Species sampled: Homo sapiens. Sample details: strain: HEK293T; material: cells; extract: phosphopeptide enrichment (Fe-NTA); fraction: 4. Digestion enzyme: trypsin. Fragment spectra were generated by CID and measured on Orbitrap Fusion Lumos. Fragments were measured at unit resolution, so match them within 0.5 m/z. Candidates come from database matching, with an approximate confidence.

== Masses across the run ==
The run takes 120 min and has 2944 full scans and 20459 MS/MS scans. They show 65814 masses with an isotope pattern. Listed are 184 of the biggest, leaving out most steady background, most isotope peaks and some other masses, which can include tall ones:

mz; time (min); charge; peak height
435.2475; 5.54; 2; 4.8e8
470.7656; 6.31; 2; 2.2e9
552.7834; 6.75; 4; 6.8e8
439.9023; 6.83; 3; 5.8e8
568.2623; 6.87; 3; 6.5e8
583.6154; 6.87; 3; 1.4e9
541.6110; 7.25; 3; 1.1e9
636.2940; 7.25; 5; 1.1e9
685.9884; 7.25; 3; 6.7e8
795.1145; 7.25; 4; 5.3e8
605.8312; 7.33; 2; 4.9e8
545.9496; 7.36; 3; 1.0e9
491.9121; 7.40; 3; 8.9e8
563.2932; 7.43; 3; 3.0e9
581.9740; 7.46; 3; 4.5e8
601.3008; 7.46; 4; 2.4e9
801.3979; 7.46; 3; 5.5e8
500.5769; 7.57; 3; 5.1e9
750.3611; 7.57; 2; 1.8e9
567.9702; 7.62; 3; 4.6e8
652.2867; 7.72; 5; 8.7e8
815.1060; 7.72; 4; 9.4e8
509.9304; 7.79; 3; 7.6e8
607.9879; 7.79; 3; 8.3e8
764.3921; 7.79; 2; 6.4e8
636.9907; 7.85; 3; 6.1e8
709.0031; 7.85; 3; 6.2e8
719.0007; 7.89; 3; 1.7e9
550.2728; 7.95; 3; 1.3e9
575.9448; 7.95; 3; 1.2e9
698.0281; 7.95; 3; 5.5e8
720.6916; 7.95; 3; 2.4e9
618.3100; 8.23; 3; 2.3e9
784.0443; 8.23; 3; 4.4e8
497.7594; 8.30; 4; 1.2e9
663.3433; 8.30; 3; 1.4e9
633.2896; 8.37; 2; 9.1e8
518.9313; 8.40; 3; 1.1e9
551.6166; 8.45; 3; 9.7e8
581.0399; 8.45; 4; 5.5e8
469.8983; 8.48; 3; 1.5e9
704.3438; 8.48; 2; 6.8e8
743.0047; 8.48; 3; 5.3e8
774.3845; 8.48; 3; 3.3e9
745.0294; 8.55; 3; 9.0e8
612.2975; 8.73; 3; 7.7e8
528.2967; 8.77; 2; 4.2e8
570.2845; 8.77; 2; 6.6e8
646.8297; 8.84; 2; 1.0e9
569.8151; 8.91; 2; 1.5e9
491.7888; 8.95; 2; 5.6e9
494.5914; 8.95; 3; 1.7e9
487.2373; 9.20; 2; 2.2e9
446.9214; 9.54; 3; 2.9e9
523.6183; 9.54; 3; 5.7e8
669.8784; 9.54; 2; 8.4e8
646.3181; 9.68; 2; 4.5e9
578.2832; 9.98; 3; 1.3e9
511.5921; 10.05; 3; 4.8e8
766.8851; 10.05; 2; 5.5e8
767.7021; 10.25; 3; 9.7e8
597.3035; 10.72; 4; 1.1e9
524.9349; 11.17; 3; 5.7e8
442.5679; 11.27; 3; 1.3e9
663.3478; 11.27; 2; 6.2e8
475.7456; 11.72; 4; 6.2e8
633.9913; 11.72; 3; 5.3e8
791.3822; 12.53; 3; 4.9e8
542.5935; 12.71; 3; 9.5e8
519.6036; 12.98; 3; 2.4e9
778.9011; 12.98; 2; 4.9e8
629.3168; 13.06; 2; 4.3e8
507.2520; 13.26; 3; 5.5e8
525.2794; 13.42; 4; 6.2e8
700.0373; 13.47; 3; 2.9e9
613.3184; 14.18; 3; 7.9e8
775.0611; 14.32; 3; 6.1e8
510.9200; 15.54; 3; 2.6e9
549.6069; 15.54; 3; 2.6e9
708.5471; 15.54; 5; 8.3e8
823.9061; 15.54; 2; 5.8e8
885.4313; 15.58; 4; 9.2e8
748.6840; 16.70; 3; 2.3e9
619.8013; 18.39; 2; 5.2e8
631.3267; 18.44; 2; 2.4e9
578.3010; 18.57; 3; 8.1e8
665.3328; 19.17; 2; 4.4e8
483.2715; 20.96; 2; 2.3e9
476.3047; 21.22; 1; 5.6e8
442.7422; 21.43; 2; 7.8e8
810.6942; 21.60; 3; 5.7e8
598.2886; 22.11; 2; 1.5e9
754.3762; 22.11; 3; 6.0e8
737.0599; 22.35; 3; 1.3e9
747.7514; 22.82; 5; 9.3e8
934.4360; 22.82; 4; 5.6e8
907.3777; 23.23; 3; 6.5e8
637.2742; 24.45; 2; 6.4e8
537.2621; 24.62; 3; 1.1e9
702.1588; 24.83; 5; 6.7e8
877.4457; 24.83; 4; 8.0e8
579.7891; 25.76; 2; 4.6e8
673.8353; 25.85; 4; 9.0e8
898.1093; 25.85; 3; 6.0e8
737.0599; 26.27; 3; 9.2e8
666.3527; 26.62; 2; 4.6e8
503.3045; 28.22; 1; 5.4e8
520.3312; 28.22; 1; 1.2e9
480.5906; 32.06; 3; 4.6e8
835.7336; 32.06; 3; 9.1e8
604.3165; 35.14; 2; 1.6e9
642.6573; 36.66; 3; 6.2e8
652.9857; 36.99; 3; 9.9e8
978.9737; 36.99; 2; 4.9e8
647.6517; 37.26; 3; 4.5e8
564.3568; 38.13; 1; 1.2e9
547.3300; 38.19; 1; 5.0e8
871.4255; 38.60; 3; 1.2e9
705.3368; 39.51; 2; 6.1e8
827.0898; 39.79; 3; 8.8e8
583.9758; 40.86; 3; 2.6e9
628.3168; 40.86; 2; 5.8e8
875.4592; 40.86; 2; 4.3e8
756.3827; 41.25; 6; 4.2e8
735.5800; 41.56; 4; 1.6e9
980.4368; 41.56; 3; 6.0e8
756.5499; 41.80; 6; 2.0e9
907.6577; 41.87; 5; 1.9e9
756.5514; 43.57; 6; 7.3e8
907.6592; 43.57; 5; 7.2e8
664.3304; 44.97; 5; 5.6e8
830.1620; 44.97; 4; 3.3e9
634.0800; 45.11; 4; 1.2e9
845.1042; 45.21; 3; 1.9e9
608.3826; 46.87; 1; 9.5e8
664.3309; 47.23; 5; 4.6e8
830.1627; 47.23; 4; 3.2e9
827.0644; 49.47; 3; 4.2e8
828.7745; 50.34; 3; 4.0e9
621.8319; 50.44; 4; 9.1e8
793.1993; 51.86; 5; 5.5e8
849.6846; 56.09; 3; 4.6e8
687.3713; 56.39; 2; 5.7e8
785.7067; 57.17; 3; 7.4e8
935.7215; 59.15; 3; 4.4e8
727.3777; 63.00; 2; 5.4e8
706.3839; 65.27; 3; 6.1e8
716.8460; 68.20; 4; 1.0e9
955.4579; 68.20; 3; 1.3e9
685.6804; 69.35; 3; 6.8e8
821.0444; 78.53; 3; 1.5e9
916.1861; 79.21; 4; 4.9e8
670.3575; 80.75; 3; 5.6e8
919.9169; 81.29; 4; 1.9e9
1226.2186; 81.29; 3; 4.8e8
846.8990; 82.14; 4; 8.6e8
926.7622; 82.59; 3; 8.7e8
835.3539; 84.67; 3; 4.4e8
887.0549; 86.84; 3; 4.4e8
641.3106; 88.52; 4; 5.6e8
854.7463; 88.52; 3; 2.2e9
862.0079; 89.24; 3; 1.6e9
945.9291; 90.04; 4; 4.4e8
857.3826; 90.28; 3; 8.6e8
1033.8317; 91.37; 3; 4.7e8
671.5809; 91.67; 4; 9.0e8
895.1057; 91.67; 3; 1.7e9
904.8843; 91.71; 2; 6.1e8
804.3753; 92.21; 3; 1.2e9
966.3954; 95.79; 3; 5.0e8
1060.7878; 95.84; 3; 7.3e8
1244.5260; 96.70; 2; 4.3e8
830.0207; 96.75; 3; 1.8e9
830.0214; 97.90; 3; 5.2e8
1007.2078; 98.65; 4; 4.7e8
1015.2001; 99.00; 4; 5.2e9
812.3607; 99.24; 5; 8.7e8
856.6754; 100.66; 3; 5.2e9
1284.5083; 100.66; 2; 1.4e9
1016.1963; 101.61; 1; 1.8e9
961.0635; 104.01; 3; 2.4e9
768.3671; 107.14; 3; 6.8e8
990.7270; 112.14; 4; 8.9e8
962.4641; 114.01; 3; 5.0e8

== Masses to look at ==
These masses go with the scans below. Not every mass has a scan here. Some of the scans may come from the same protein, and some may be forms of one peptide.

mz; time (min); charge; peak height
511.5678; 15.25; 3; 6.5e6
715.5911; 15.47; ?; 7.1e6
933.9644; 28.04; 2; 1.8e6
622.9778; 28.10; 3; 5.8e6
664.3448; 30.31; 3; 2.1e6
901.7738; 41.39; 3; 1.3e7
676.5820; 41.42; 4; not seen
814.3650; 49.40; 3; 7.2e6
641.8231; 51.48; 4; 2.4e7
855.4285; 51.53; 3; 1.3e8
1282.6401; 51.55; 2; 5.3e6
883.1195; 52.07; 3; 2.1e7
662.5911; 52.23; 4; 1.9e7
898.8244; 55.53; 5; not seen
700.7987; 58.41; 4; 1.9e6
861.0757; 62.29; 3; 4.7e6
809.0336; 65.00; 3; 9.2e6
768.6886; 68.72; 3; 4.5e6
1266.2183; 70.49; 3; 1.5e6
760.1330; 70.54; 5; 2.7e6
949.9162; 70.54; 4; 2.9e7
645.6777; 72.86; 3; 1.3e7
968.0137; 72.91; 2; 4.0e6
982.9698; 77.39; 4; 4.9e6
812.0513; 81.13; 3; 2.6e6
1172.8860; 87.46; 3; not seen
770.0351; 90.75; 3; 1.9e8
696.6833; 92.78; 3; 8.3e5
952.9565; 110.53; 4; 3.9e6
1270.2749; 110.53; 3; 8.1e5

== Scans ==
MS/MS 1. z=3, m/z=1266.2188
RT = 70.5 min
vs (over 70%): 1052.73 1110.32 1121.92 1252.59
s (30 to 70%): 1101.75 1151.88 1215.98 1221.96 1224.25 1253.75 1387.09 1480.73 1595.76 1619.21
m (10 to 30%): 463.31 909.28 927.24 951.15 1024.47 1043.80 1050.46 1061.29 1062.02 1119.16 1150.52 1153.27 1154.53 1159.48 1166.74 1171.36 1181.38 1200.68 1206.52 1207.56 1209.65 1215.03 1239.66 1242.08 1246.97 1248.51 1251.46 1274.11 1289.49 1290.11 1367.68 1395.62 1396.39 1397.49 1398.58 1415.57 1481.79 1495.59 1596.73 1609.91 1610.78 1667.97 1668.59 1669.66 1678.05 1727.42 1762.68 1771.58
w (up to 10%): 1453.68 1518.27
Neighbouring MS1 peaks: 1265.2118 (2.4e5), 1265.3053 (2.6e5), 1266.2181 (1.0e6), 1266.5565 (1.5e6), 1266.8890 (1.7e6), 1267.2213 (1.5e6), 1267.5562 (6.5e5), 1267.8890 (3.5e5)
First choice: (tmt)-DHNS(ph)EDEDEDK(tmt)YADDIDMPGQNFDSK(tmt) (confidence 99%)
Protein: Pre-mRNA-splicing factor SLU7 (SLU7, O95391)
Explained peaks: 463.31 = y2; 1024.47 = y7; 1043.80 = b13 2+; 1052.73 = b14-H3PO4 2+; 1101.75 = b14 2+; 1110.32 = b15-H3PO4 2+; 1151.88 = y16 2+ or y25 3+; 1166.74 = b16-H3PO4 2+; 1206.52 = b16-H2O 2+; 1215.98 = b16 2+; 1224.25 = b17-H3PO4 2+; 1251.46 = b8; 1252.59 = y9; 1253.75 = y9 isotope; 1289.49 = b18-H3PO4 2+; 1367.68 = y10; 1387.09 = b19 2+; 1395.62 = y20 2+; 1397.49 = b10-H3PO4; 1398.58 = b10-H3PO4 isotope; 1415.57 = b20 2+; 1480.73 = y11; 1481.79 = y11 isotope; 1495.59 = b10; 1595.76 = y12; 1596.73 = y12 isotope; 1667.97 = b24 2+

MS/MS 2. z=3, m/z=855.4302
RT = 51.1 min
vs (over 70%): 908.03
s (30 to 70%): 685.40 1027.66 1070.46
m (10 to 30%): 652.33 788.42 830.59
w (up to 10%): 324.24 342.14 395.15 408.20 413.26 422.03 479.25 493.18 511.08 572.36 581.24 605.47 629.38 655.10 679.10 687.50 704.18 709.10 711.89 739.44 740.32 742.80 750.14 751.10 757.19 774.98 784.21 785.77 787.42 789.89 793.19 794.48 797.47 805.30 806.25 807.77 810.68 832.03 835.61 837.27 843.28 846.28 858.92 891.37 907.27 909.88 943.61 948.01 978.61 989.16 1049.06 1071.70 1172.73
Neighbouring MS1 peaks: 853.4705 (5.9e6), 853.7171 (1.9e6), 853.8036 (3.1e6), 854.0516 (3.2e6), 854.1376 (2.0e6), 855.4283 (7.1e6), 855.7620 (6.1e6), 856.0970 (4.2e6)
First choice: (ac)-S(ph)ETAPAAPAAPAPAEK(tmt)T(ph)PVK(tmt) (confidence 80%) / (ac)-SET(ph)APAAPAAPAPAEK(tmt)T(ph)PVK(tmt) (confidence 15%)
The site of the modification is ambiguous.
Protein: Histone H1.4 (H1-4, P10412)
Explained peaks for the leading candidate: 413.26 = b4-H3PO4; 493.18 = b4-H2O; 511.08 = b4; 572.36 = y3; 581.24 = b6-H3PO4; 652.33 = b7-H3PO4; 685.40 = y16 3+; 750.14 = b7; 751.10 = b7 isotope; 774.98 = y11-H3PO4 2+; 788.42 = y10 2+; 810.68 = y12-H3PO4 2+; 891.37 = b10-H3PO4; 908.03 = y13 2+; 943.61 = y14 2+; 1027.66 = y16 2+

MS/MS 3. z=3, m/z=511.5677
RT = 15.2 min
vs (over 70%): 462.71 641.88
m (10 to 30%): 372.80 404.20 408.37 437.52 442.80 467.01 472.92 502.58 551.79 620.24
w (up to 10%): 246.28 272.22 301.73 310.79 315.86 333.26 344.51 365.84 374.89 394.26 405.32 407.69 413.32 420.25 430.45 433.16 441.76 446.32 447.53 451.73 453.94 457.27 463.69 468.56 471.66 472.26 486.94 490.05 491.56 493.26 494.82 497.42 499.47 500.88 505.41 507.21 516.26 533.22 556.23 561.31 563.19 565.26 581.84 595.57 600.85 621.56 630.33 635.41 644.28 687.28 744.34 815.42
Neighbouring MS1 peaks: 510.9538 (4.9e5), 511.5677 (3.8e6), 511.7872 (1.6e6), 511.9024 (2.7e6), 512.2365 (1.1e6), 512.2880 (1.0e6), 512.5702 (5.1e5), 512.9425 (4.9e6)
First choice: (tmt)-S(ph)PSFGGASEASAR (confidence 75%) / (tmt)-SPS(ph)FGGASEASAR (confidence 10%)
The site of the modification is ambiguous.
Protein: Trafficking protein particle complex subunit 12 (TRAPPC12, Q8WVT3)
Explained peaks for the leading candidate: 333.26 = y3; 372.80 = b6-H3PO4 2+; 404.20 = y4; 405.32 = y4 isotope; 408.37 = b7-H3PO4 2+; 457.27 = b7 2+; 533.22 = y5; 551.79 = b10-H3PO4 2+; 595.57 = b11-H3PO4 2+; 620.24 = y6; 630.33 = b4-H3PO4; 687.28 = b5-H3PO4; 744.34 = b6-H3PO4; 815.42 = b7-H3PO4

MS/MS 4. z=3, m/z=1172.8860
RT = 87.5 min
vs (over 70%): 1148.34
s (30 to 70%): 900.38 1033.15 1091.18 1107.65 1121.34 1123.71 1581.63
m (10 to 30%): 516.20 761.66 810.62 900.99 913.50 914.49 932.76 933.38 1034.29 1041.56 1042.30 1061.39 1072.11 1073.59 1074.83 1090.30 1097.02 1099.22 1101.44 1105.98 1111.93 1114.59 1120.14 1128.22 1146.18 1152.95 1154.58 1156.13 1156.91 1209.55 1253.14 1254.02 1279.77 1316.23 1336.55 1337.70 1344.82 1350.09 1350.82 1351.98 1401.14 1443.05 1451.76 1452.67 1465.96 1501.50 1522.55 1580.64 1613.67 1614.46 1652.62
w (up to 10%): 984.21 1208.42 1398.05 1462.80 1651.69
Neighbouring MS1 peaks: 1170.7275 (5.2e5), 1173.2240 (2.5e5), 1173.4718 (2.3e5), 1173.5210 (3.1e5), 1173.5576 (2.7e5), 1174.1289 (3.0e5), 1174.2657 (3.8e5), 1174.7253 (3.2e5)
First choice: (tmt)-IK(tmt)GSS(ph)PGIQDTLEAEDGAFETDEAPEDR selected as M+1 (confidence 65%) / (tmt)-IK(tmt)GS(ph)SPGIQDTLEAEDGAFETDEAPEDR selected as M+1 (confidence 15%)
The site of the modification is ambiguous.
Protein: WD repeat-containing protein 3 (WDR3, Q9UNX4)
Explained peaks for the leading candidate: 516.20 = y4; 761.66 = b10 2+; 913.50 = b5-H3PO4; 914.49 = b5-H3PO4 isotope; 984.21 = b15-H3PO4 2+; 1033.15 = b15 2+; 1041.56 = b16-H3PO4 2+; 1061.39 = y9; 1154.58 = b18 2+; 1208.42 = y10; 1253.14 = y23 2+; 1279.77 = y11; 1336.55 = y12 or y24 2+; 1351.98 = b22-H3PO4 2+; 1401.14 = b22 2+; 1451.76 = y13 or b24-H3PO4 2+; 1580.64 = y14; 1613.67 = b26 2+; 1651.69 = y15

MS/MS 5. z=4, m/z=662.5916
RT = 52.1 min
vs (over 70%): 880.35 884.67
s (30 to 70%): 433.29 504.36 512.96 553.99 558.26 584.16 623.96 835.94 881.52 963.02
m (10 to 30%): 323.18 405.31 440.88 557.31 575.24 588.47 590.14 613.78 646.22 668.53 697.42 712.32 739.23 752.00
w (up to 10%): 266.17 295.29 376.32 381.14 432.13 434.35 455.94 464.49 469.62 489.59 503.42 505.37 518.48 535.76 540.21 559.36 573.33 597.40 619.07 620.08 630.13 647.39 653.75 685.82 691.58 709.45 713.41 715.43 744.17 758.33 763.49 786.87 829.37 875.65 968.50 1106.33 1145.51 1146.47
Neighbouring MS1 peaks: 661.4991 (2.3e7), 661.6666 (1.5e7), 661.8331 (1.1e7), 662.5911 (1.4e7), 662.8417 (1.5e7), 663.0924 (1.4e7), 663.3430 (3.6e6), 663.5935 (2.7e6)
First choice: (tmt)-GEAAPGPAPPAPEAT(ph)PPPASAAGK(tmt) (confidence 95%)
Protein: Ribosome biogenesis protein SLX9 homolog (SLX9, Q9NSI2)
Explained peaks: 376.32 = y1; 405.31 = b7 2+; 433.29 = y2; 434.35 = y2 isotope; 440.88 = b8 2+; 504.36 = y3; 505.37 = y3 isotope; 512.96 = y9 2+; 540.21 = b4-H2O; 557.31 = y4-H2O; 558.26 = b4; 559.36 = b4 isotope; 575.24 = y4; 712.32 = b6; 713.41 = b6 isotope; 715.43 = y6-H2O; 752.00 = y13 2+; 763.49 = b15-H3PO4 2+; 786.87 = y15-H3PO4 2+; 835.94 = y15 2+; 880.35 = b8; 881.52 = b8 isotope; 884.67 = y16 2+; 968.50 = y18 2+; 1145.51 = b11; 1146.47 = b11 isotope

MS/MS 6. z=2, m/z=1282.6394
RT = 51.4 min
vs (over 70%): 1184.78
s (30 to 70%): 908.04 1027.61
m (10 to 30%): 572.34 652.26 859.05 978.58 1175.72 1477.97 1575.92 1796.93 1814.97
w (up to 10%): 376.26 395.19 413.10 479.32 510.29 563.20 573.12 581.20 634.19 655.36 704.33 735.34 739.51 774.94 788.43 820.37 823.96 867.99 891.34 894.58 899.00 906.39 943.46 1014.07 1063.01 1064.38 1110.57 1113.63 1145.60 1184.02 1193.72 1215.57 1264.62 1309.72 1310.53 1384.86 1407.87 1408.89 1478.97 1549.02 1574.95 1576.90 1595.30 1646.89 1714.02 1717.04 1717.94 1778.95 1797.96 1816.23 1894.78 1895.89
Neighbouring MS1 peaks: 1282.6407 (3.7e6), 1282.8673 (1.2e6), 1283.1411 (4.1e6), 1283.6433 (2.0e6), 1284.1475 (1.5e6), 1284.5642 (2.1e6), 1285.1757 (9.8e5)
First choice: (ac)-S(ph)ETAPAAPAAPAPAEK(tmt)T(ph)PVK(tmt) (confidence 85%) / (ac)-SET(ph)APAAPAAPAPAEK(tmt)T(ph)PVK(tmt) (confidence 15%)
The site of the modification is ambiguous.
Protein: Histone H1.4 (H1-4, P10412)
Explained peaks for the leading candidate: 376.26 = y1; 413.10 = b4-H3PO4; 510.29 = b5-H3PO4; 572.34 = y3; 581.20 = b6-H3PO4; 652.26 = b7-H3PO4; 655.36 = y4-H3PO4; 735.34 = y4-H2O; 739.51 = y10-H3PO4 2+; 774.94 = y11-H3PO4 2+; 788.43 = y10 2+; 820.37 = b9-H3PO4; 823.96 = y11 2+; 859.05 = y13-H3PO4 2+; 891.34 = b10-H3PO4; 894.58 = y14-H3PO4 2+; 906.39 = b16 2+; 908.04 = y13 2+; 943.46 = y14 2+; 978.58 = y16-H3PO4 2+; 1014.07 = y17-H3PO4 2+; 1027.61 = y16 2+; 1063.01 = y17 2+; 1110.57 = y5; 1113.63 = y18 2+; 1309.72 = y8-H3PO4; 1310.53 = y8-H3PO4 isotope; 1407.87 = y8; 1408.89 = y8 isotope; 1477.97 = y10-H3PO4; 1478.97 = y10-H3PO4 isotope; 1549.02 = y11-H3PO4; 1575.92 = y10; 1576.90 = y10 isotope; 1646.89 = y11; 1717.04 = y13-H3PO4; 1796.93 = y13-H2O; 1814.97 = y13; 1894.78 = b17-H3PO4; 1895.89 = b17-H3PO4 isotope

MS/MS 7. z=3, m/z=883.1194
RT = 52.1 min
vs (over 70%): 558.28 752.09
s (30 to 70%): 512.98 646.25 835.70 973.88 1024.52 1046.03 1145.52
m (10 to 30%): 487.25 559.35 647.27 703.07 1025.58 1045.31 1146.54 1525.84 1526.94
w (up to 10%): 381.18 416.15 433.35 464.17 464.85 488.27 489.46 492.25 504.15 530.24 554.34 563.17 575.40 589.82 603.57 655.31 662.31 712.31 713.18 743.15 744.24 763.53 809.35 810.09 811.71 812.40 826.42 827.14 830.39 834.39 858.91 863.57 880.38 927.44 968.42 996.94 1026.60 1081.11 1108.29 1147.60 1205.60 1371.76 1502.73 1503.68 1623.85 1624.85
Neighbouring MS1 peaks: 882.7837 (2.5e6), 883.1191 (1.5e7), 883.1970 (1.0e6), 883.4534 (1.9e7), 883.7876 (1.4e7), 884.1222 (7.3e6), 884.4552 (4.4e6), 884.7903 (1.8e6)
The same neutral mass as scan 5, at another charge and at about the same time. Recurring here: scan 5's b8, b11, y2, y4, y9 2+, y13 2+, y15 2+ and y18 2+.
First choice: (tmt)-GEAAPGPAPPAPEAT(ph)PPPASAAGK(tmt) (confidence 99%)
Protein: Ribosome biogenesis protein SLX9 homolog (SLX9, Q9NSI2)
Explained peaks: 416.15 = b2; 433.35 = y2; 464.17 = y8 2+; 487.25 = b3 or y3-NH3; 512.98 = y9 2+; 530.24 = a4; 554.34 = y10-H3PO4 2+; 558.28 = b4; 559.35 = b4 isotope; 575.40 = y4; 589.82 = y11-H3PO4 2+; 655.31 = b5; 662.31 = y5; 703.07 = y13-H3PO4 2+ or y12 2+; 712.31 = b6; 713.18 = b6 isotope; 752.09 = y13 2+; 763.53 = b15-H3PO4 2+; 809.35 = b7; 830.39 = y7; 835.70 = y15 2+; 880.38 = b8; 927.44 = y8; 968.42 = y18 2+; 1024.52 = y9; 1025.58 = y9 isotope; 1045.31 = y20 2+; 1081.11 = y21 2+; 1145.52 = b11; 1146.54 = b11 isotope; 1205.60 = y10; 1371.76 = b13; 1502.73 = y13; 1503.68 = y13 isotope; 1525.84 = b15-H3PO4; 1526.94 = b15-H3PO4 isotope

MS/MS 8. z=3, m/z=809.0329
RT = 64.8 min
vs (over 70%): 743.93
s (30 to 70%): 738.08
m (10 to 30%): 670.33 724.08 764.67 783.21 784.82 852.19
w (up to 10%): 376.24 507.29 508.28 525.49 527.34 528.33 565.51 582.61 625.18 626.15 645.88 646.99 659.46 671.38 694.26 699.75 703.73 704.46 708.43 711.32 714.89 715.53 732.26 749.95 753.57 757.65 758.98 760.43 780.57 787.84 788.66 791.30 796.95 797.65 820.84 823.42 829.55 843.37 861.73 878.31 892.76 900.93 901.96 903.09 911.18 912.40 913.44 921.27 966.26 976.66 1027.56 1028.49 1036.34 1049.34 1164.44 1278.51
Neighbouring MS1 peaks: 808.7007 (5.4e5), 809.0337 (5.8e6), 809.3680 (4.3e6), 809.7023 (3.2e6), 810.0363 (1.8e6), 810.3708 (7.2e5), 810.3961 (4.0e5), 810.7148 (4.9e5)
First choice: (tmt)-S(ph)LDGAS(ph)VNENHEIYMK(tmt) (confidence 99%)
Protein: Isoform 2 of Band 4.1-like protein 3 (EPB41L3, Q9Y2J2-2) (or a close relative)
Explained peaks: 376.24 = y1; 507.29 = y2; 508.28 = y2 isotope; 527.34 = b3-H3PO4; 528.33 = b3-H3PO4 isotope; 625.18 = b3; 626.15 = b3 isotope; 670.33 = y3; 671.38 = y3 isotope; 703.73 = y9 2+; 708.43 = b11-H3PO4 2+; 783.21 = y4; 823.42 = y12-H3PO4 2+; 829.55 = b13-H3PO4 2+; 852.19 = y13-H3PO4 2+; 900.93 = y13 2+; 911.18 = b14-H3PO4 2+; 912.40 = y5; 913.44 = y5 isotope; 966.26 = y15-H3PO4 2+; 976.66 = b15-H3PO4 2+; 1164.44 = b9-H3PO4; 1278.51 = b10-H3PO4

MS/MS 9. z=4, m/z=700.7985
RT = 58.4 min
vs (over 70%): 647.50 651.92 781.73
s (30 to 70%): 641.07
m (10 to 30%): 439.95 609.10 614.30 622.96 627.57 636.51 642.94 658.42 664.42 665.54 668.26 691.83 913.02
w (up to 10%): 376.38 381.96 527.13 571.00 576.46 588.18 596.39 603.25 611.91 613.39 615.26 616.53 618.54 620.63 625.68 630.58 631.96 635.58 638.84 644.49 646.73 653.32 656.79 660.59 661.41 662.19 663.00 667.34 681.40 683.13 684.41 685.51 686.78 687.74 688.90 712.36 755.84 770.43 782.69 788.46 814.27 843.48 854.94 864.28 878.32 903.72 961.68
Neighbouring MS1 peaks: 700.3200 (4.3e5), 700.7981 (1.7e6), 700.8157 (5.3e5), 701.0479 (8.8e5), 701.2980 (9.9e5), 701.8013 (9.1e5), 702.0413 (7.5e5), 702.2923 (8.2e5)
First choice: (tmt)-LSTT(ph)PS(ph)PTSS(ph)LHEDGVEDFRR (confidence 15%) / (tmt)-LS(ph)TTPS(ph)PTSS(ph)LHEDGVEDFRR (confidence 10%) / (tmt)-LSTT(ph)PS(ph)PTS(ph)SLHEDGVEDFRR (confidence 10%) / (tmt)-LST(ph)TPS(ph)PTSS(ph)LHEDGVEDFRR (confidence 5%)
The site of the modification is ambiguous.
Protein: TOX high mobility group box family member 4 (TOX4, O94842), if the peptide is right
Explained peaks for the leading candidate: 439.95 = y7 2+ or b6-H3PO4 2+; 609.10 = y15 3+; 614.30 = b4-H3PO4; 615.26 = b4-H3PO4 isotope; 630.58 = y10 2+; 712.36 = b4; 770.43 = y12 2+; 913.02 = y15 2+ or b14-H3PO4 2+

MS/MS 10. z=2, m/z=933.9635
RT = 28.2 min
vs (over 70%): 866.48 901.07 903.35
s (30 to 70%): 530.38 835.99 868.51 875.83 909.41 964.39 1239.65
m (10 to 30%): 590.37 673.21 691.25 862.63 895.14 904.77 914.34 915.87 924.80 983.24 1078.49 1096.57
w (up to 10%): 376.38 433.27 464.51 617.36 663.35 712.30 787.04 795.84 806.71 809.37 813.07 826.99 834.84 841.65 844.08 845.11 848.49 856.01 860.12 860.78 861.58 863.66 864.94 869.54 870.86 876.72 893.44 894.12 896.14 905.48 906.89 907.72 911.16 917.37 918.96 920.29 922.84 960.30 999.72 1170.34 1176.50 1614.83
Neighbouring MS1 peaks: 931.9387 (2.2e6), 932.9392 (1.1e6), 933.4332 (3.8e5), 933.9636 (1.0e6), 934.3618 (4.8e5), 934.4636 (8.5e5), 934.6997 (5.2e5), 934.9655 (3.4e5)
First choice: (tmt)-SGSETPDGPLS(ph)PGK(tmt) (confidence 99%)
Protein: MAX gene-associated protein (MGA, Q8IWI9)
Explained peaks: 376.38 = y1; 530.38 = y3; 590.37 = b4; 663.35 = a5; 673.21 = b5-H2O; 691.25 = b5; 712.30 = y5-H3PO4; 809.37 = y6-H3PO4; 866.48 = y7-H3PO4; 903.35 = b7; 924.80 = prec-H2O 2+; 960.30 = b8; 964.39 = y7; 1078.49 = y9-H3PO4; 1176.50 = y9; 1239.65 = b11-H3PO4

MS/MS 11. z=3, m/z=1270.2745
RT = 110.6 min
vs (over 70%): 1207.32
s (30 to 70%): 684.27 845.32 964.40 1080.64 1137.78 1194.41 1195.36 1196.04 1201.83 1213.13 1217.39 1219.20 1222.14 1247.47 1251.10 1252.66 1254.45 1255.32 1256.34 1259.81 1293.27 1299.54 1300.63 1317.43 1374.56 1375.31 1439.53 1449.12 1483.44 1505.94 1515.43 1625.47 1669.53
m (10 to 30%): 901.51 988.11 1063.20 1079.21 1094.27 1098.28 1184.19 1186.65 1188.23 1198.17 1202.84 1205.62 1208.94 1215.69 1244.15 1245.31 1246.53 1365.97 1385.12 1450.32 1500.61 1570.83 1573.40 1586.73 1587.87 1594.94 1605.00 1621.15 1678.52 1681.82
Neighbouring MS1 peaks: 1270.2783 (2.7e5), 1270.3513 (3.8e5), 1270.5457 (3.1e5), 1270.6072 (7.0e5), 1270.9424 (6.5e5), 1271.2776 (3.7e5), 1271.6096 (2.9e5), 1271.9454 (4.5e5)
First choice: (tmt)-ELPDVQGESDSISPLLLHLEDDDFS(ph)ENEK(tmt) (confidence 90%)
Protein: MAX gene-associated protein (MGA, Q8IWI9)
Explained peaks: 684.27 = b4; 901.51 = y13-H3PO4 2+; 964.40 = y6-H3PO4; 1080.64 = b18 2+; 1201.83 = b20 2+; 1299.54 = b10; 1300.63 = b10 isotope; 1374.56 = b23 2+; 1586.73 = b13; 1621.15 = y26 2+; 1669.53 = y27 2+

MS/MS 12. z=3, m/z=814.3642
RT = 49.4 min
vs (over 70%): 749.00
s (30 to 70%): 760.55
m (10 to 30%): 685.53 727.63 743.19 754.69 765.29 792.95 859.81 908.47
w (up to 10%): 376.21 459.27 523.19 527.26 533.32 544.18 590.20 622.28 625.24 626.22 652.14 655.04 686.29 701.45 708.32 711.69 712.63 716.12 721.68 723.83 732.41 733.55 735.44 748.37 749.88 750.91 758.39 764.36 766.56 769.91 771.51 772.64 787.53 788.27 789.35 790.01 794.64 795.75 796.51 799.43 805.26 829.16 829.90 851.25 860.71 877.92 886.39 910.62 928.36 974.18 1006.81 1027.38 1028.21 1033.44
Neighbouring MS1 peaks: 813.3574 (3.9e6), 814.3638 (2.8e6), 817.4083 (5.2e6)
Compared with scan 8, this peptide measures about 15.99 Da heavier. Recurring here: that scan's b3 and y1. Shifted by that mass: that scan's y4 to 799.43, y5 to 928.36.
First choice: (tmt)-S(ph)LDGAS(ph)VNENHEIYM(ox)K(tmt) (confidence 99%)
Protein: Isoform 2 of Band 4.1-like protein 3 (EPB41L3, Q9Y2J2-2) (or a close relative)
Explained peaks: 376.21 = y1; 527.26 = b3-H3PO4; 625.24 = b3; 626.22 = b3 isotope; 708.32 = b11-H3PO4 2+; 799.43 = y4; 859.81 = y13-H3PO4 2+; 928.36 = y5; 1033.44 = b15 2+

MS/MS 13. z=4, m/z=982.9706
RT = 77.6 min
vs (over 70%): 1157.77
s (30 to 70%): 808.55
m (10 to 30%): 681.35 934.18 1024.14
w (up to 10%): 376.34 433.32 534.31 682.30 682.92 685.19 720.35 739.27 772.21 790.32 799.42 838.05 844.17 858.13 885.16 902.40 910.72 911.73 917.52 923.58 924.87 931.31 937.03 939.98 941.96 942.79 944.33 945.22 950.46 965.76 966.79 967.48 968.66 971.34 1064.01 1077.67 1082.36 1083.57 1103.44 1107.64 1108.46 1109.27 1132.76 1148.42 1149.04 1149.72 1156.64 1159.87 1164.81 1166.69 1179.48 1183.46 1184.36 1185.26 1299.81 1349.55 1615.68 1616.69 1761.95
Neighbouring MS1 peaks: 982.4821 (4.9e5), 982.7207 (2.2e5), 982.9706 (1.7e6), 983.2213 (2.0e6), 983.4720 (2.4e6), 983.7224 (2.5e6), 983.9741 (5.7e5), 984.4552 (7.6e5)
First choice: (tmt)-EAEYEES(ph)VAK(tmt)EDQPAVPGETQGDSYFTGK(tmt) (confidence 80%) / (tmt)-EAEY(ph)EESVAK(tmt)EDQPAVPGETQGDSYFTGK(tmt) (confidence 20%)
The site of the modification is ambiguous.
Protein: WD repeat-containing protein 3 (WDR3, Q9UNX4)
Explained peaks for the leading candidate: 433.32 = y2; 534.31 = y3; 681.35 = y4; 682.30 = y4 isotope; 808.55 = y13 2+; 838.05 = b10 2+; 858.13 = y14 2+; 902.40 = b11 2+; 941.96 = y16 2+; 1024.14 = b13 2+; 1103.44 = y8; 1108.46 = b16-H3PO4 2+ or b15 2+; 1148.42 = b8-H3PO4; 1157.77 = b16 2+; 1615.68 = y13; 1616.69 = y13 isotope

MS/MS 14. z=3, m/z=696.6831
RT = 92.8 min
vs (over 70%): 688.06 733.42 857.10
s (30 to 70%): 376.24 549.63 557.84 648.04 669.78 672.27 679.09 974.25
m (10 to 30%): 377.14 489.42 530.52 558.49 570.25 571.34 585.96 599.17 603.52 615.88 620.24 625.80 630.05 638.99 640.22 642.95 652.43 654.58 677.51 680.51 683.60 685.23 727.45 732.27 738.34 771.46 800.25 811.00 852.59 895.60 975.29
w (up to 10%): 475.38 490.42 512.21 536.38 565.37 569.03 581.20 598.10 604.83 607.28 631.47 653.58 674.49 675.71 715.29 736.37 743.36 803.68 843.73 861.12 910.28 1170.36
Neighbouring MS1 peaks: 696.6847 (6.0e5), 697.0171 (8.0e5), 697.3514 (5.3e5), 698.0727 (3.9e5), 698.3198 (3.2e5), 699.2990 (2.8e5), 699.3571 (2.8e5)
First choice: (tmt)-AS(ph)S(ph)PELPVSVENIK(tmt) (confidence 95%)
Protein: Lethal(3)malignant brain tumor-like protein 2 (L3MBTL2, Q969R5)
Explained peaks: 376.24 = y1; 377.14 = y1 isotope; 489.42 = y2; 536.38 = b7 2+; 557.84 = y8 2+; 585.96 = b8 2+; 603.52 = y3; 607.28 = a3; 630.05 = b10-H3PO4 2+; 679.09 = y10 2+ or b10 2+; 727.45 = y11 2+; 732.27 = b4 or y4; 743.36 = b11 2+; 800.25 = b12 2+; 811.00 = y12 2+; 857.10 = b13 2+; 861.12 = b5; 974.25 = b6; 975.29 = b6 isotope; 1170.36 = b8

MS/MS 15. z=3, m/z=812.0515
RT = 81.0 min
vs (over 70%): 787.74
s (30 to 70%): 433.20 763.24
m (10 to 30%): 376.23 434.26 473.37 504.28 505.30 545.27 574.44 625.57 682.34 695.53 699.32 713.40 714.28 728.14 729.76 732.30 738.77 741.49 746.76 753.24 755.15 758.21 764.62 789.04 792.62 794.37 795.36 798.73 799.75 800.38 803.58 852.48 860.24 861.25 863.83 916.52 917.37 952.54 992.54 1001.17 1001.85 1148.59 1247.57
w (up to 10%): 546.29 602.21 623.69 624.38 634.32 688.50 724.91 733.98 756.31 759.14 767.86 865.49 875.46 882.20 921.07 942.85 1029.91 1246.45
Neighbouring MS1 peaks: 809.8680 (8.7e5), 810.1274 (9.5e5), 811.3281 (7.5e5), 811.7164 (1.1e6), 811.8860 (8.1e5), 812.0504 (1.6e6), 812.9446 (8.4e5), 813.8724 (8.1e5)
First choice: (tmt)-SDLPAFSAEVEEES(ph)EAGK(tmt) selected as M+1 (confidence 99%)
Protein: Zinc finger protein 292 (ZNF292, O60281)
Explained peaks: 376.23 = y1; 433.20 = y2; 434.26 = y2 isotope; 504.28 = y3; 545.27 = b3; 546.29 = b3 isotope; 574.44 = b9 2+; 688.50 = b11 2+; 713.40 = b5; 787.74 = y12 2+; 800.38 = y5; 916.52 = b15-H3PO4 2+

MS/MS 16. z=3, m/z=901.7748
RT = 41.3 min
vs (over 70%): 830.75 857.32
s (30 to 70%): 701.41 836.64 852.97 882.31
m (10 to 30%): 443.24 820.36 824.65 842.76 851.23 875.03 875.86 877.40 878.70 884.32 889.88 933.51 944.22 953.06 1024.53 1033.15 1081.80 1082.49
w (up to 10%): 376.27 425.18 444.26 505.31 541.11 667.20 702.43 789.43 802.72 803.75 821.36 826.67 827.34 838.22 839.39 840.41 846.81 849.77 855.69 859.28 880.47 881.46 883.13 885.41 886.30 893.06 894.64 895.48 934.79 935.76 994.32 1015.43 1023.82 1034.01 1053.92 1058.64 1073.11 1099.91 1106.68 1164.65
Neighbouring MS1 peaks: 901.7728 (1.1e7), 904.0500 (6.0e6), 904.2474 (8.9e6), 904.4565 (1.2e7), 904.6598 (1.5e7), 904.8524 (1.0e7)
First choice: (tmt)-GSS(ph)PSIRPIQGSQGSSS(ph)PVEK(tmt) (confidence 60%) / (tmt)-GS(ph)SPSIRPIQGSQGSSS(ph)PVEK(tmt) (confidence 15%) / (tmt)-GSSPSIRPIQGSQGS(ph)SS(ph)PVEK(tmt) (confidence 5%)
The site of the modification is ambiguous.
Protein: Ubiquitin carboxyl-terminal hydrolase BAP1 (BAP1, Q92560), if the peptide is right
Explained peaks for the leading candidate: 376.27 = y1; 443.24 = b3-H3PO4; 444.26 = b3-H3PO4 isotope; 505.31 = y2; 541.11 = b3; 701.41 = y4; 702.43 = y4 isotope; 820.36 = b6-H2O; 821.36 = b6-H2O isotope; 855.69 = y14 2+; 857.32 = y6-H3PO4; 875.03 = b15 2+; 933.51 = y15 2+; 953.06 = b17-H3PO4 2+; 1024.53 = y7-H2O or y17-H2O 2+; 1033.15 = y18-H3PO4 2+; 1082.49 = y8-NH3 or y18 2+; 1106.68 = b9-H3PO4; 1164.65 = b20 2+

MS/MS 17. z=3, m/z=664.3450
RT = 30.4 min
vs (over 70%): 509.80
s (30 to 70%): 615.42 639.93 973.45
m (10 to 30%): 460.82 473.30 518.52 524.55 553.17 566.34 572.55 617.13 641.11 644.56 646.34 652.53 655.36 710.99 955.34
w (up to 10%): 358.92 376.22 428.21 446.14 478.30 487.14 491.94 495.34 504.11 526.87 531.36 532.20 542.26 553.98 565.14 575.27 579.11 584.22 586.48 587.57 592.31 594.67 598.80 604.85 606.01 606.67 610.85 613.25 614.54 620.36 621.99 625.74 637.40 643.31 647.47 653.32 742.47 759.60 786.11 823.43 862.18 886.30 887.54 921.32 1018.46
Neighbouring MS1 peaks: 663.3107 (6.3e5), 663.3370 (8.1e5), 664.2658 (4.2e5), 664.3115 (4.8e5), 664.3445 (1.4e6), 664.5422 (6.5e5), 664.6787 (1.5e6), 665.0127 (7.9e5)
First choice: (tmt)-SNTEPQSPPIAS(ph)PK(tmt) (confidence 99%)
Protein: TATA element modulatory factor (TMF1, P82094)
Explained peaks: 376.22 = y1; 460.82 = y7-H3PO4 2+; 473.30 = y2; 478.30 = b7-H2O 2+; 487.14 = b7 2+; 509.80 = y7 2+; 532.20 = b3; 542.26 = y3-H3PO4; 553.17 = y8 2+; 613.25 = y4-H3PO4; 617.13 = y9 2+ or y10-H3PO4 2+; 639.93 = y3; 641.11 = y3 isotope; 710.99 = b12-H3PO4 2+; 823.43 = y6-H3PO4; 886.30 = b6; 921.32 = y6; 955.34 = b7-H2O; 973.45 = b7; 1018.46 = y7

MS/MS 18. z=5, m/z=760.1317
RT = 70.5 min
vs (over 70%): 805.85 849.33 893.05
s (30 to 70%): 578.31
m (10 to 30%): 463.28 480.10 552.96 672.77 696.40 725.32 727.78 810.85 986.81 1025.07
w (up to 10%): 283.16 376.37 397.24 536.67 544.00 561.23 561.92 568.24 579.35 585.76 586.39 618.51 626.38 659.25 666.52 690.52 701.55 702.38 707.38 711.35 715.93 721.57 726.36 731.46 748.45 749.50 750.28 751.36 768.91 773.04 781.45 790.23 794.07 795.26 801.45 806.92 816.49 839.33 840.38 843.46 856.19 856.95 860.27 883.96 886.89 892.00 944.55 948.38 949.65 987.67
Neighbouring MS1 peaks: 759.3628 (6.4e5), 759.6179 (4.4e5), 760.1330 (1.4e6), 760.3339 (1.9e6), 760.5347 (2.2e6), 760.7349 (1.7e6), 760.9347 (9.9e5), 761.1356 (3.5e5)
First choice: (tmt)-DHNSEDEDEDK(tmt)Y(ph)ADDIDMPGQNFDSK(tmt) (confidence 65%) / (tmt)-DHNS(ph)EDEDEDK(tmt)YADDIDMPGQNFDSK(tmt) (confidence 35%)
The site of the modification is ambiguous.
Protein: Pre-mRNA-splicing factor SLU7 (SLU7, O95391)
Explained peaks for the leading candidate: 376.37 = y1; 463.28 = y2; 561.23 = y8 2+ or y3-NH3; 568.24 = a3; 578.31 = y3; 579.35 = y3 isotope; 696.40 = b13 3+; 707.38 = y4-H2O; 725.32 = y4; 726.36 = y4 isotope; 773.04 = b15 3+; 810.85 = b16 3+; 839.33 = y5; 849.33 = b17 3+; 893.05 = b18 3+; 986.81 = b21 3+; 1025.07 = b22 3+

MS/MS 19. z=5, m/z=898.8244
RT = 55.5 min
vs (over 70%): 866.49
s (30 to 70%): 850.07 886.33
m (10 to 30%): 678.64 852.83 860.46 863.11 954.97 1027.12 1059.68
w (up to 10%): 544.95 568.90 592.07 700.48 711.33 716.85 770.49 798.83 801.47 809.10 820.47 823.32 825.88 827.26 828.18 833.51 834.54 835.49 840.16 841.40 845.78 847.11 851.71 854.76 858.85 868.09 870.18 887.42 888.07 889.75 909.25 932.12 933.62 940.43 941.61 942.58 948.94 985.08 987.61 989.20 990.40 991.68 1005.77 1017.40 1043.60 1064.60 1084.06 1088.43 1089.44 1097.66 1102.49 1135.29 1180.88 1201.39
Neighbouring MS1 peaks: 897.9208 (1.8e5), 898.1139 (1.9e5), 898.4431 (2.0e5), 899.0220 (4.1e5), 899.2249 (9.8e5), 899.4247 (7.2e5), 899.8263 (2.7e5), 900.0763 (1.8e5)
First choice: (tmt)-DTNQEDGVIISEHGEDEM(ox)DMES(ph)EK(tmt)EEEK(tmt)PK(tmt) (confidence 50%) / (tmt)-DTNQEDGVIISEHGEDEMDM(ox)ES(ph)EK(tmt)EEEK(tmt)PK(tmt) (confidence 35%) / (tmt)-DTNQEDGVIIS(ph)EHGEDEM(ox)DMESEK(tmt)EEEK(tmt)PK(tmt) (confidence 5%)
The site of the modification is ambiguous.
Protein: PAX3- and PAX7-binding protein 1 (PAXBP1, Q9Y5B6)
Explained peaks for the leading candidate: 544.95 = y5 2+ or b8 2+; 852.83 = y8 2+; 863.11 = b14 2+; 932.12 = b6; 989.20 = b7; 990.40 = b7 isotope; 1059.68 = y20 3+; 1064.60 = y21-H3PO4 3+; 1088.43 = y5 or b8; 1201.39 = b9

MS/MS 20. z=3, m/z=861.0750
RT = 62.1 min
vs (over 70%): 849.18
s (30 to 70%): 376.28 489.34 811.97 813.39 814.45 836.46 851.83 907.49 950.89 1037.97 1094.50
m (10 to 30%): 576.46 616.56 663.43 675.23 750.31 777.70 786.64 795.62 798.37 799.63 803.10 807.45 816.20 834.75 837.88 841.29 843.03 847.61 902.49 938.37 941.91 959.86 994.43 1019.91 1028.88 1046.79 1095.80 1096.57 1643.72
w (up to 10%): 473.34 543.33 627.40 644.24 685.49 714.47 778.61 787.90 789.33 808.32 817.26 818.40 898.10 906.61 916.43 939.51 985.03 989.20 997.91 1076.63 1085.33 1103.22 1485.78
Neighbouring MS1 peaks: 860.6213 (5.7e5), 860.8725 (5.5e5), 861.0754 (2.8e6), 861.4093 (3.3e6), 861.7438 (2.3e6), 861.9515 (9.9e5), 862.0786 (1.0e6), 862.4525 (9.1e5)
First choice: (tmt)-VTLTGDT(ph)EDEDSASTSSSLK(tmt) (confidence 75%) / (tmt)-VTLTGDTEDEDS(ph)ASTSSSLK(tmt) (confidence 10%) / (tmt)-VTLT(ph)GDTEDEDSASTSSSLK(tmt) (confidence 10%)
The site of the modification is ambiguous.
Protein: Bromodomain adjacent to zinc finger domain protein 2B (BAZ2B, Q9UIF8)
Explained peaks for the leading candidate: 376.28 = y1; 489.34 = y2; 543.33 = b3; 576.46 = y3; 627.40 = b4-NH3; 663.43 = y4; 750.31 = y5; 786.64 = b12 2+; 798.37 = b6-H2O; 813.39 = b13-H2O 2+; 907.49 = b15-H2O 2+; 916.43 = b15 2+; 950.89 = b16-H2O 2+; 959.86 = b16 2+; 994.43 = b17-H2O 2+; 997.91 = b18-H3PO4 2+; 1019.91 = y17 2+; 1037.97 = b18-H2O 2+; 1046.79 = b18 2+; 1076.63 = y18 2+; 1094.50 = b19-H2O 2+; 1096.57 = y9; 1485.78 = b11; 1643.72 = b13

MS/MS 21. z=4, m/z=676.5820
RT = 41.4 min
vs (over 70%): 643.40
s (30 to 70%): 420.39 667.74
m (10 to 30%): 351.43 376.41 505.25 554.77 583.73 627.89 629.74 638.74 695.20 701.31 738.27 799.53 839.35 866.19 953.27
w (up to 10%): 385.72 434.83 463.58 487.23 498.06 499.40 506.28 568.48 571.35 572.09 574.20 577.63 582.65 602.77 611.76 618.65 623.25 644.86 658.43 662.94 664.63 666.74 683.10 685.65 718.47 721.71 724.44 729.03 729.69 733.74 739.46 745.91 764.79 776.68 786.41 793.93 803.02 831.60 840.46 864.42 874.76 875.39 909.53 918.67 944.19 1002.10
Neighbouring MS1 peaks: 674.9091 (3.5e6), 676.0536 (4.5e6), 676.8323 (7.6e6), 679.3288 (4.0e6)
First choice: (tmt)-GSS(ph)PSIRPIQGSQGSSS(ph)PVEK(tmt) (confidence 35%) / (tmt)-GSS(ph)PSIRPIQGS(ph)QGSSSPVEK(tmt) (confidence 20%) / (tmt)-GSS(ph)PSIRPIQGSQGS(ph)SSPVEK(tmt) (confidence 10%) / (tmt)-GS(ph)SPSIRPIQGSQGSSS(ph)PVEK(tmt) (confidence 5%)
The site of the modification is ambiguous.
Protein: Ubiquitin carboxyl-terminal hydrolase BAP1 (BAP1, Q92560), if the peptide is right
Explained peaks for the leading candidate: 351.43 = y4 2+; 376.41 = y1; 505.25 = y2; 506.28 = y2 isotope; 695.20 = b11 2+; 701.31 = y4 or y12-H3PO4 2+; 866.19 = b15-H2O 2+; 875.39 = b15 2+; 953.27 = b17-H3PO4 2+

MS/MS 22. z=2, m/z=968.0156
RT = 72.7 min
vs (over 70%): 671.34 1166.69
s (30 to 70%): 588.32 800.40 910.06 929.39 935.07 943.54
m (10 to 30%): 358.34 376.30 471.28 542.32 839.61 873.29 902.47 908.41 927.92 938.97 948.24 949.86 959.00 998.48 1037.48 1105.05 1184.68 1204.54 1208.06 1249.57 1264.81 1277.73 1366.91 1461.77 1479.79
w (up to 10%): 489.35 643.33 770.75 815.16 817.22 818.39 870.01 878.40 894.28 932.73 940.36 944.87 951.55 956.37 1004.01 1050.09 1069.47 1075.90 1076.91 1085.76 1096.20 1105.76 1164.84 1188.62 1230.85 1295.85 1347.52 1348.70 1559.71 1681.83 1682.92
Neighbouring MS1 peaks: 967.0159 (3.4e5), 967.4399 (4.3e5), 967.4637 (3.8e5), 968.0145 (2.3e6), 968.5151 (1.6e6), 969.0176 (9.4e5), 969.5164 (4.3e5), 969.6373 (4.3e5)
First choice: (tmt)-QLAEPAS(ph)EPDVLK(tmt) (confidence 99%)
Protein: MAX gene-associated protein (MGA, Q8IWI9)
Explained peaks: 358.34 = b1; 376.30 = y1; 471.28 = b2; 489.35 = y2; 542.32 = b3; 588.32 = y3; 643.33 = a4; 671.34 = b4; 800.40 = y5; 839.61 = b6; 908.41 = b7-H3PO4; 929.39 = y6; 959.00 = prec-H2O 2+; 998.48 = y7-H3PO4; 1037.48 = b8-H3PO4; 1069.47 = y8-H3PO4; 1166.69 = y9-H3PO4; 1204.54 = a9; 1249.57 = b10-H3PO4; 1264.81 = y9; 1295.85 = y10-H3PO4; 1347.52 = b10; 1348.70 = b11-H3PO4; 1461.77 = b12-H3PO4; 1479.79 = y12-H3PO4

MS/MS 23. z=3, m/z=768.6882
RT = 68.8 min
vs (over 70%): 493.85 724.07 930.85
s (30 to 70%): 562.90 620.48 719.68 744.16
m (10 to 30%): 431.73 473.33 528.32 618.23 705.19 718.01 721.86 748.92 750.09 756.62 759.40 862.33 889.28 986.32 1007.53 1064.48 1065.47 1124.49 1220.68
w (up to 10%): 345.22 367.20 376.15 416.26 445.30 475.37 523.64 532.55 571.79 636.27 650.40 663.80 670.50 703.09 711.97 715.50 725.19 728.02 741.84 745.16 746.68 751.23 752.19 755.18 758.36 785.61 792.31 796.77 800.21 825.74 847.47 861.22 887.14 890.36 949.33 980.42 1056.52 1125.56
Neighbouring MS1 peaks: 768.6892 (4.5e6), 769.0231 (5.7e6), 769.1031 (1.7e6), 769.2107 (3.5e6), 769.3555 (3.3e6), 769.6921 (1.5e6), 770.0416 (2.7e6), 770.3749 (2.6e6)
First choice: (tmt)-GSVFLESDSS(ph)PPSSSDAGLR (confidence 85%) / (tmt)-GSVFLESDS(ph)SPPSSSDAGLR (confidence 15%)
The site of the modification is ambiguous.
Protein: TBC1 domain family member 16 (TBC1D16, Q8TBP0)
Explained peaks for the leading candidate: 345.22 = y3; 416.26 = y4; 473.33 = b3; 493.85 = y10 2+; 528.32 = y11-H3PO4 2+; 571.79 = y12-H3PO4 2+; 618.23 = y6; 620.48 = y12 2+ or b4; 705.19 = y7; 721.86 = y14 2+; 756.62 = b12 2+; 792.31 = y8; 800.21 = b13 2+; 862.33 = b6; 889.28 = y9; 890.36 = y9 isotope; 949.33 = b7; 980.42 = b17 2+; 986.32 = y10; 1056.52 = b19-H2O 2+; 1064.48 = b8

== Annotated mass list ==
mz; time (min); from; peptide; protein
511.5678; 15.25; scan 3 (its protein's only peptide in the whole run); (tmt)-S(ph)PSFGGASEASAR (site uncertain); TRAPPC12 (rests on one peptide)
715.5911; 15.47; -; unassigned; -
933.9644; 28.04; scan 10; (tmt)-SGSETPDGPLS(ph)PGK(tmt); MGA
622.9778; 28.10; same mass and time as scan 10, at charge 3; (tmt)-SGSETPDGPLS(ph)PGK(tmt); MGA
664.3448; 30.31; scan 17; (tmt)-SNTEPQSPPIAS(ph)PK(tmt); TMF1
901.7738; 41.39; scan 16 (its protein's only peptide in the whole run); (tmt)-GSS(ph)PSIRPIQGSQGSSS(ph)PVEK(tmt) (uncertain); BAP1, if the peptide is right (rests on one peptide)
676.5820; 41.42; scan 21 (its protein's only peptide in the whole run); (tmt)-GSS(ph)PSIRPIQGSQGSSS(ph)PVEK(tmt) (only a guess); BAP1, if the peptide is right (rests on one peptide)
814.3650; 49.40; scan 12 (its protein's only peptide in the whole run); (tmt)-S(ph)LDGAS(ph)VNENHEIYM(ox)K(tmt); EPB41L3 (or a close relative) (rests on one peptide)
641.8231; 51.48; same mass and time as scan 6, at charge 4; (ac)-S(ph)ETAPAAPAAPAPAEK(tmt)T(ph)PVK(tmt) (site uncertain); H1-4
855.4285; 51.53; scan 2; (ac)-S(ph)ETAPAAPAAPAPAEK(tmt)T(ph)PVK(tmt) (site uncertain); H1-4
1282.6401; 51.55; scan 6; (ac)-S(ph)ETAPAAPAAPAPAEK(tmt)T(ph)PVK(tmt) (site uncertain); H1-4
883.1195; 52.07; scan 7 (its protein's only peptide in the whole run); (tmt)-GEAAPGPAPPAPEAT(ph)PPPASAAGK(tmt); SLX9 (rests on one peptide)
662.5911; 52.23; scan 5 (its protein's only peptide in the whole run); (tmt)-GEAAPGPAPPAPEAT(ph)PPPASAAGK(tmt); SLX9 (rests on one peptide)
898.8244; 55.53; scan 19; (tmt)-DTNQEDGVIISEHGEDEM(ox)DMES(ph)EK(tmt)EEEK(tmt)PK(tmt) (site uncertain); PAXBP1
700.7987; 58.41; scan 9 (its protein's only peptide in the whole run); (tmt)-LSTT(ph)PS(ph)PTSS(ph)LHEDGVEDFRR (only a guess); TOX4, if the peptide is right (rests on one peptide)
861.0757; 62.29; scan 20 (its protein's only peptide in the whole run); (tmt)-VTLTGDT(ph)EDEDSASTSSSLK(tmt) (site uncertain); BAZ2B (rests on one peptide)
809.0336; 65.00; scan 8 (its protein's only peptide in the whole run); (tmt)-S(ph)LDGAS(ph)VNENHEIYMK(tmt); EPB41L3 (or a close relative) (rests on one peptide)
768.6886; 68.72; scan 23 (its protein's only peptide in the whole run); (tmt)-GSVFLESDSS(ph)PPSSSDAGLR (site uncertain); TBC1D16 (rests on one peptide)
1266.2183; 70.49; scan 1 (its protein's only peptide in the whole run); (tmt)-DHNS(ph)EDEDEDK(tmt)YADDIDMPGQNFDSK(tmt); SLU7 (rests on one peptide)
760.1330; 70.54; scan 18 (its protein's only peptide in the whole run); (tmt)-DHNSEDEDEDK(tmt)Y(ph)ADDIDMPGQNFDSK(tmt) (site uncertain); SLU7 (rests on one peptide)
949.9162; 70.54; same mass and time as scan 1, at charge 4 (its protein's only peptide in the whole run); (tmt)-DHNS(ph)EDEDEDK(tmt)YADDIDMPGQNFDSK(tmt); SLU7 (rests on one peptide)
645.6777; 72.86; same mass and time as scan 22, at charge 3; (tmt)-QLAEPAS(ph)EPDVLK(tmt); MGA
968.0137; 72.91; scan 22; (tmt)-QLAEPAS(ph)EPDVLK(tmt); MGA
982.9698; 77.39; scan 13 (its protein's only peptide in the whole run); (tmt)-EAEYEES(ph)VAK(tmt)EDQPAVPGETQGDSYFTGK(tmt) (site uncertain); WDR3 (rests on one peptide)
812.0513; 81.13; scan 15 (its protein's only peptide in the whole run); (tmt)-SDLPAFSAEVEEES(ph)EAGK(tmt) selected as M+1; ZNF292 (rests on one peptide)
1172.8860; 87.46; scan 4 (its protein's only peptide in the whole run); (tmt)-IK(tmt)GSS(ph)PGIQDTLEAEDGAFETDEAPEDR selected as M+1 (site uncertain); WDR3 (rests on one peptide)
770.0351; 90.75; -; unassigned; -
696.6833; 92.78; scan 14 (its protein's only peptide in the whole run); (tmt)-AS(ph)S(ph)PELPVSVENIK(tmt); L3MBTL2 (rests on one peptide)
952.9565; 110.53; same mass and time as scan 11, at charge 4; (tmt)-ELPDVQGESDSISPLLLHLEDDDFS(ph)ENEK(tmt); MGA
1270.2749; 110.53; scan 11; (tmt)-ELPDVQGESDSISPLLLHLEDDDFS(ph)ENEK(tmt); MGA

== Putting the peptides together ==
- Scans 4 and 13: 2 peptides of WD repeat-containing protein 3 (WDR3, Q9UNX4). These scans cover residues 237-264 and 720-748 of its 943 residues.
- Scans 10, 11 and 22: 3 peptides of MAX gene-associated protein (MGA, Q8IWI9). These scans cover residues 1412-1425 and 2886-2927 of its 3065 residues.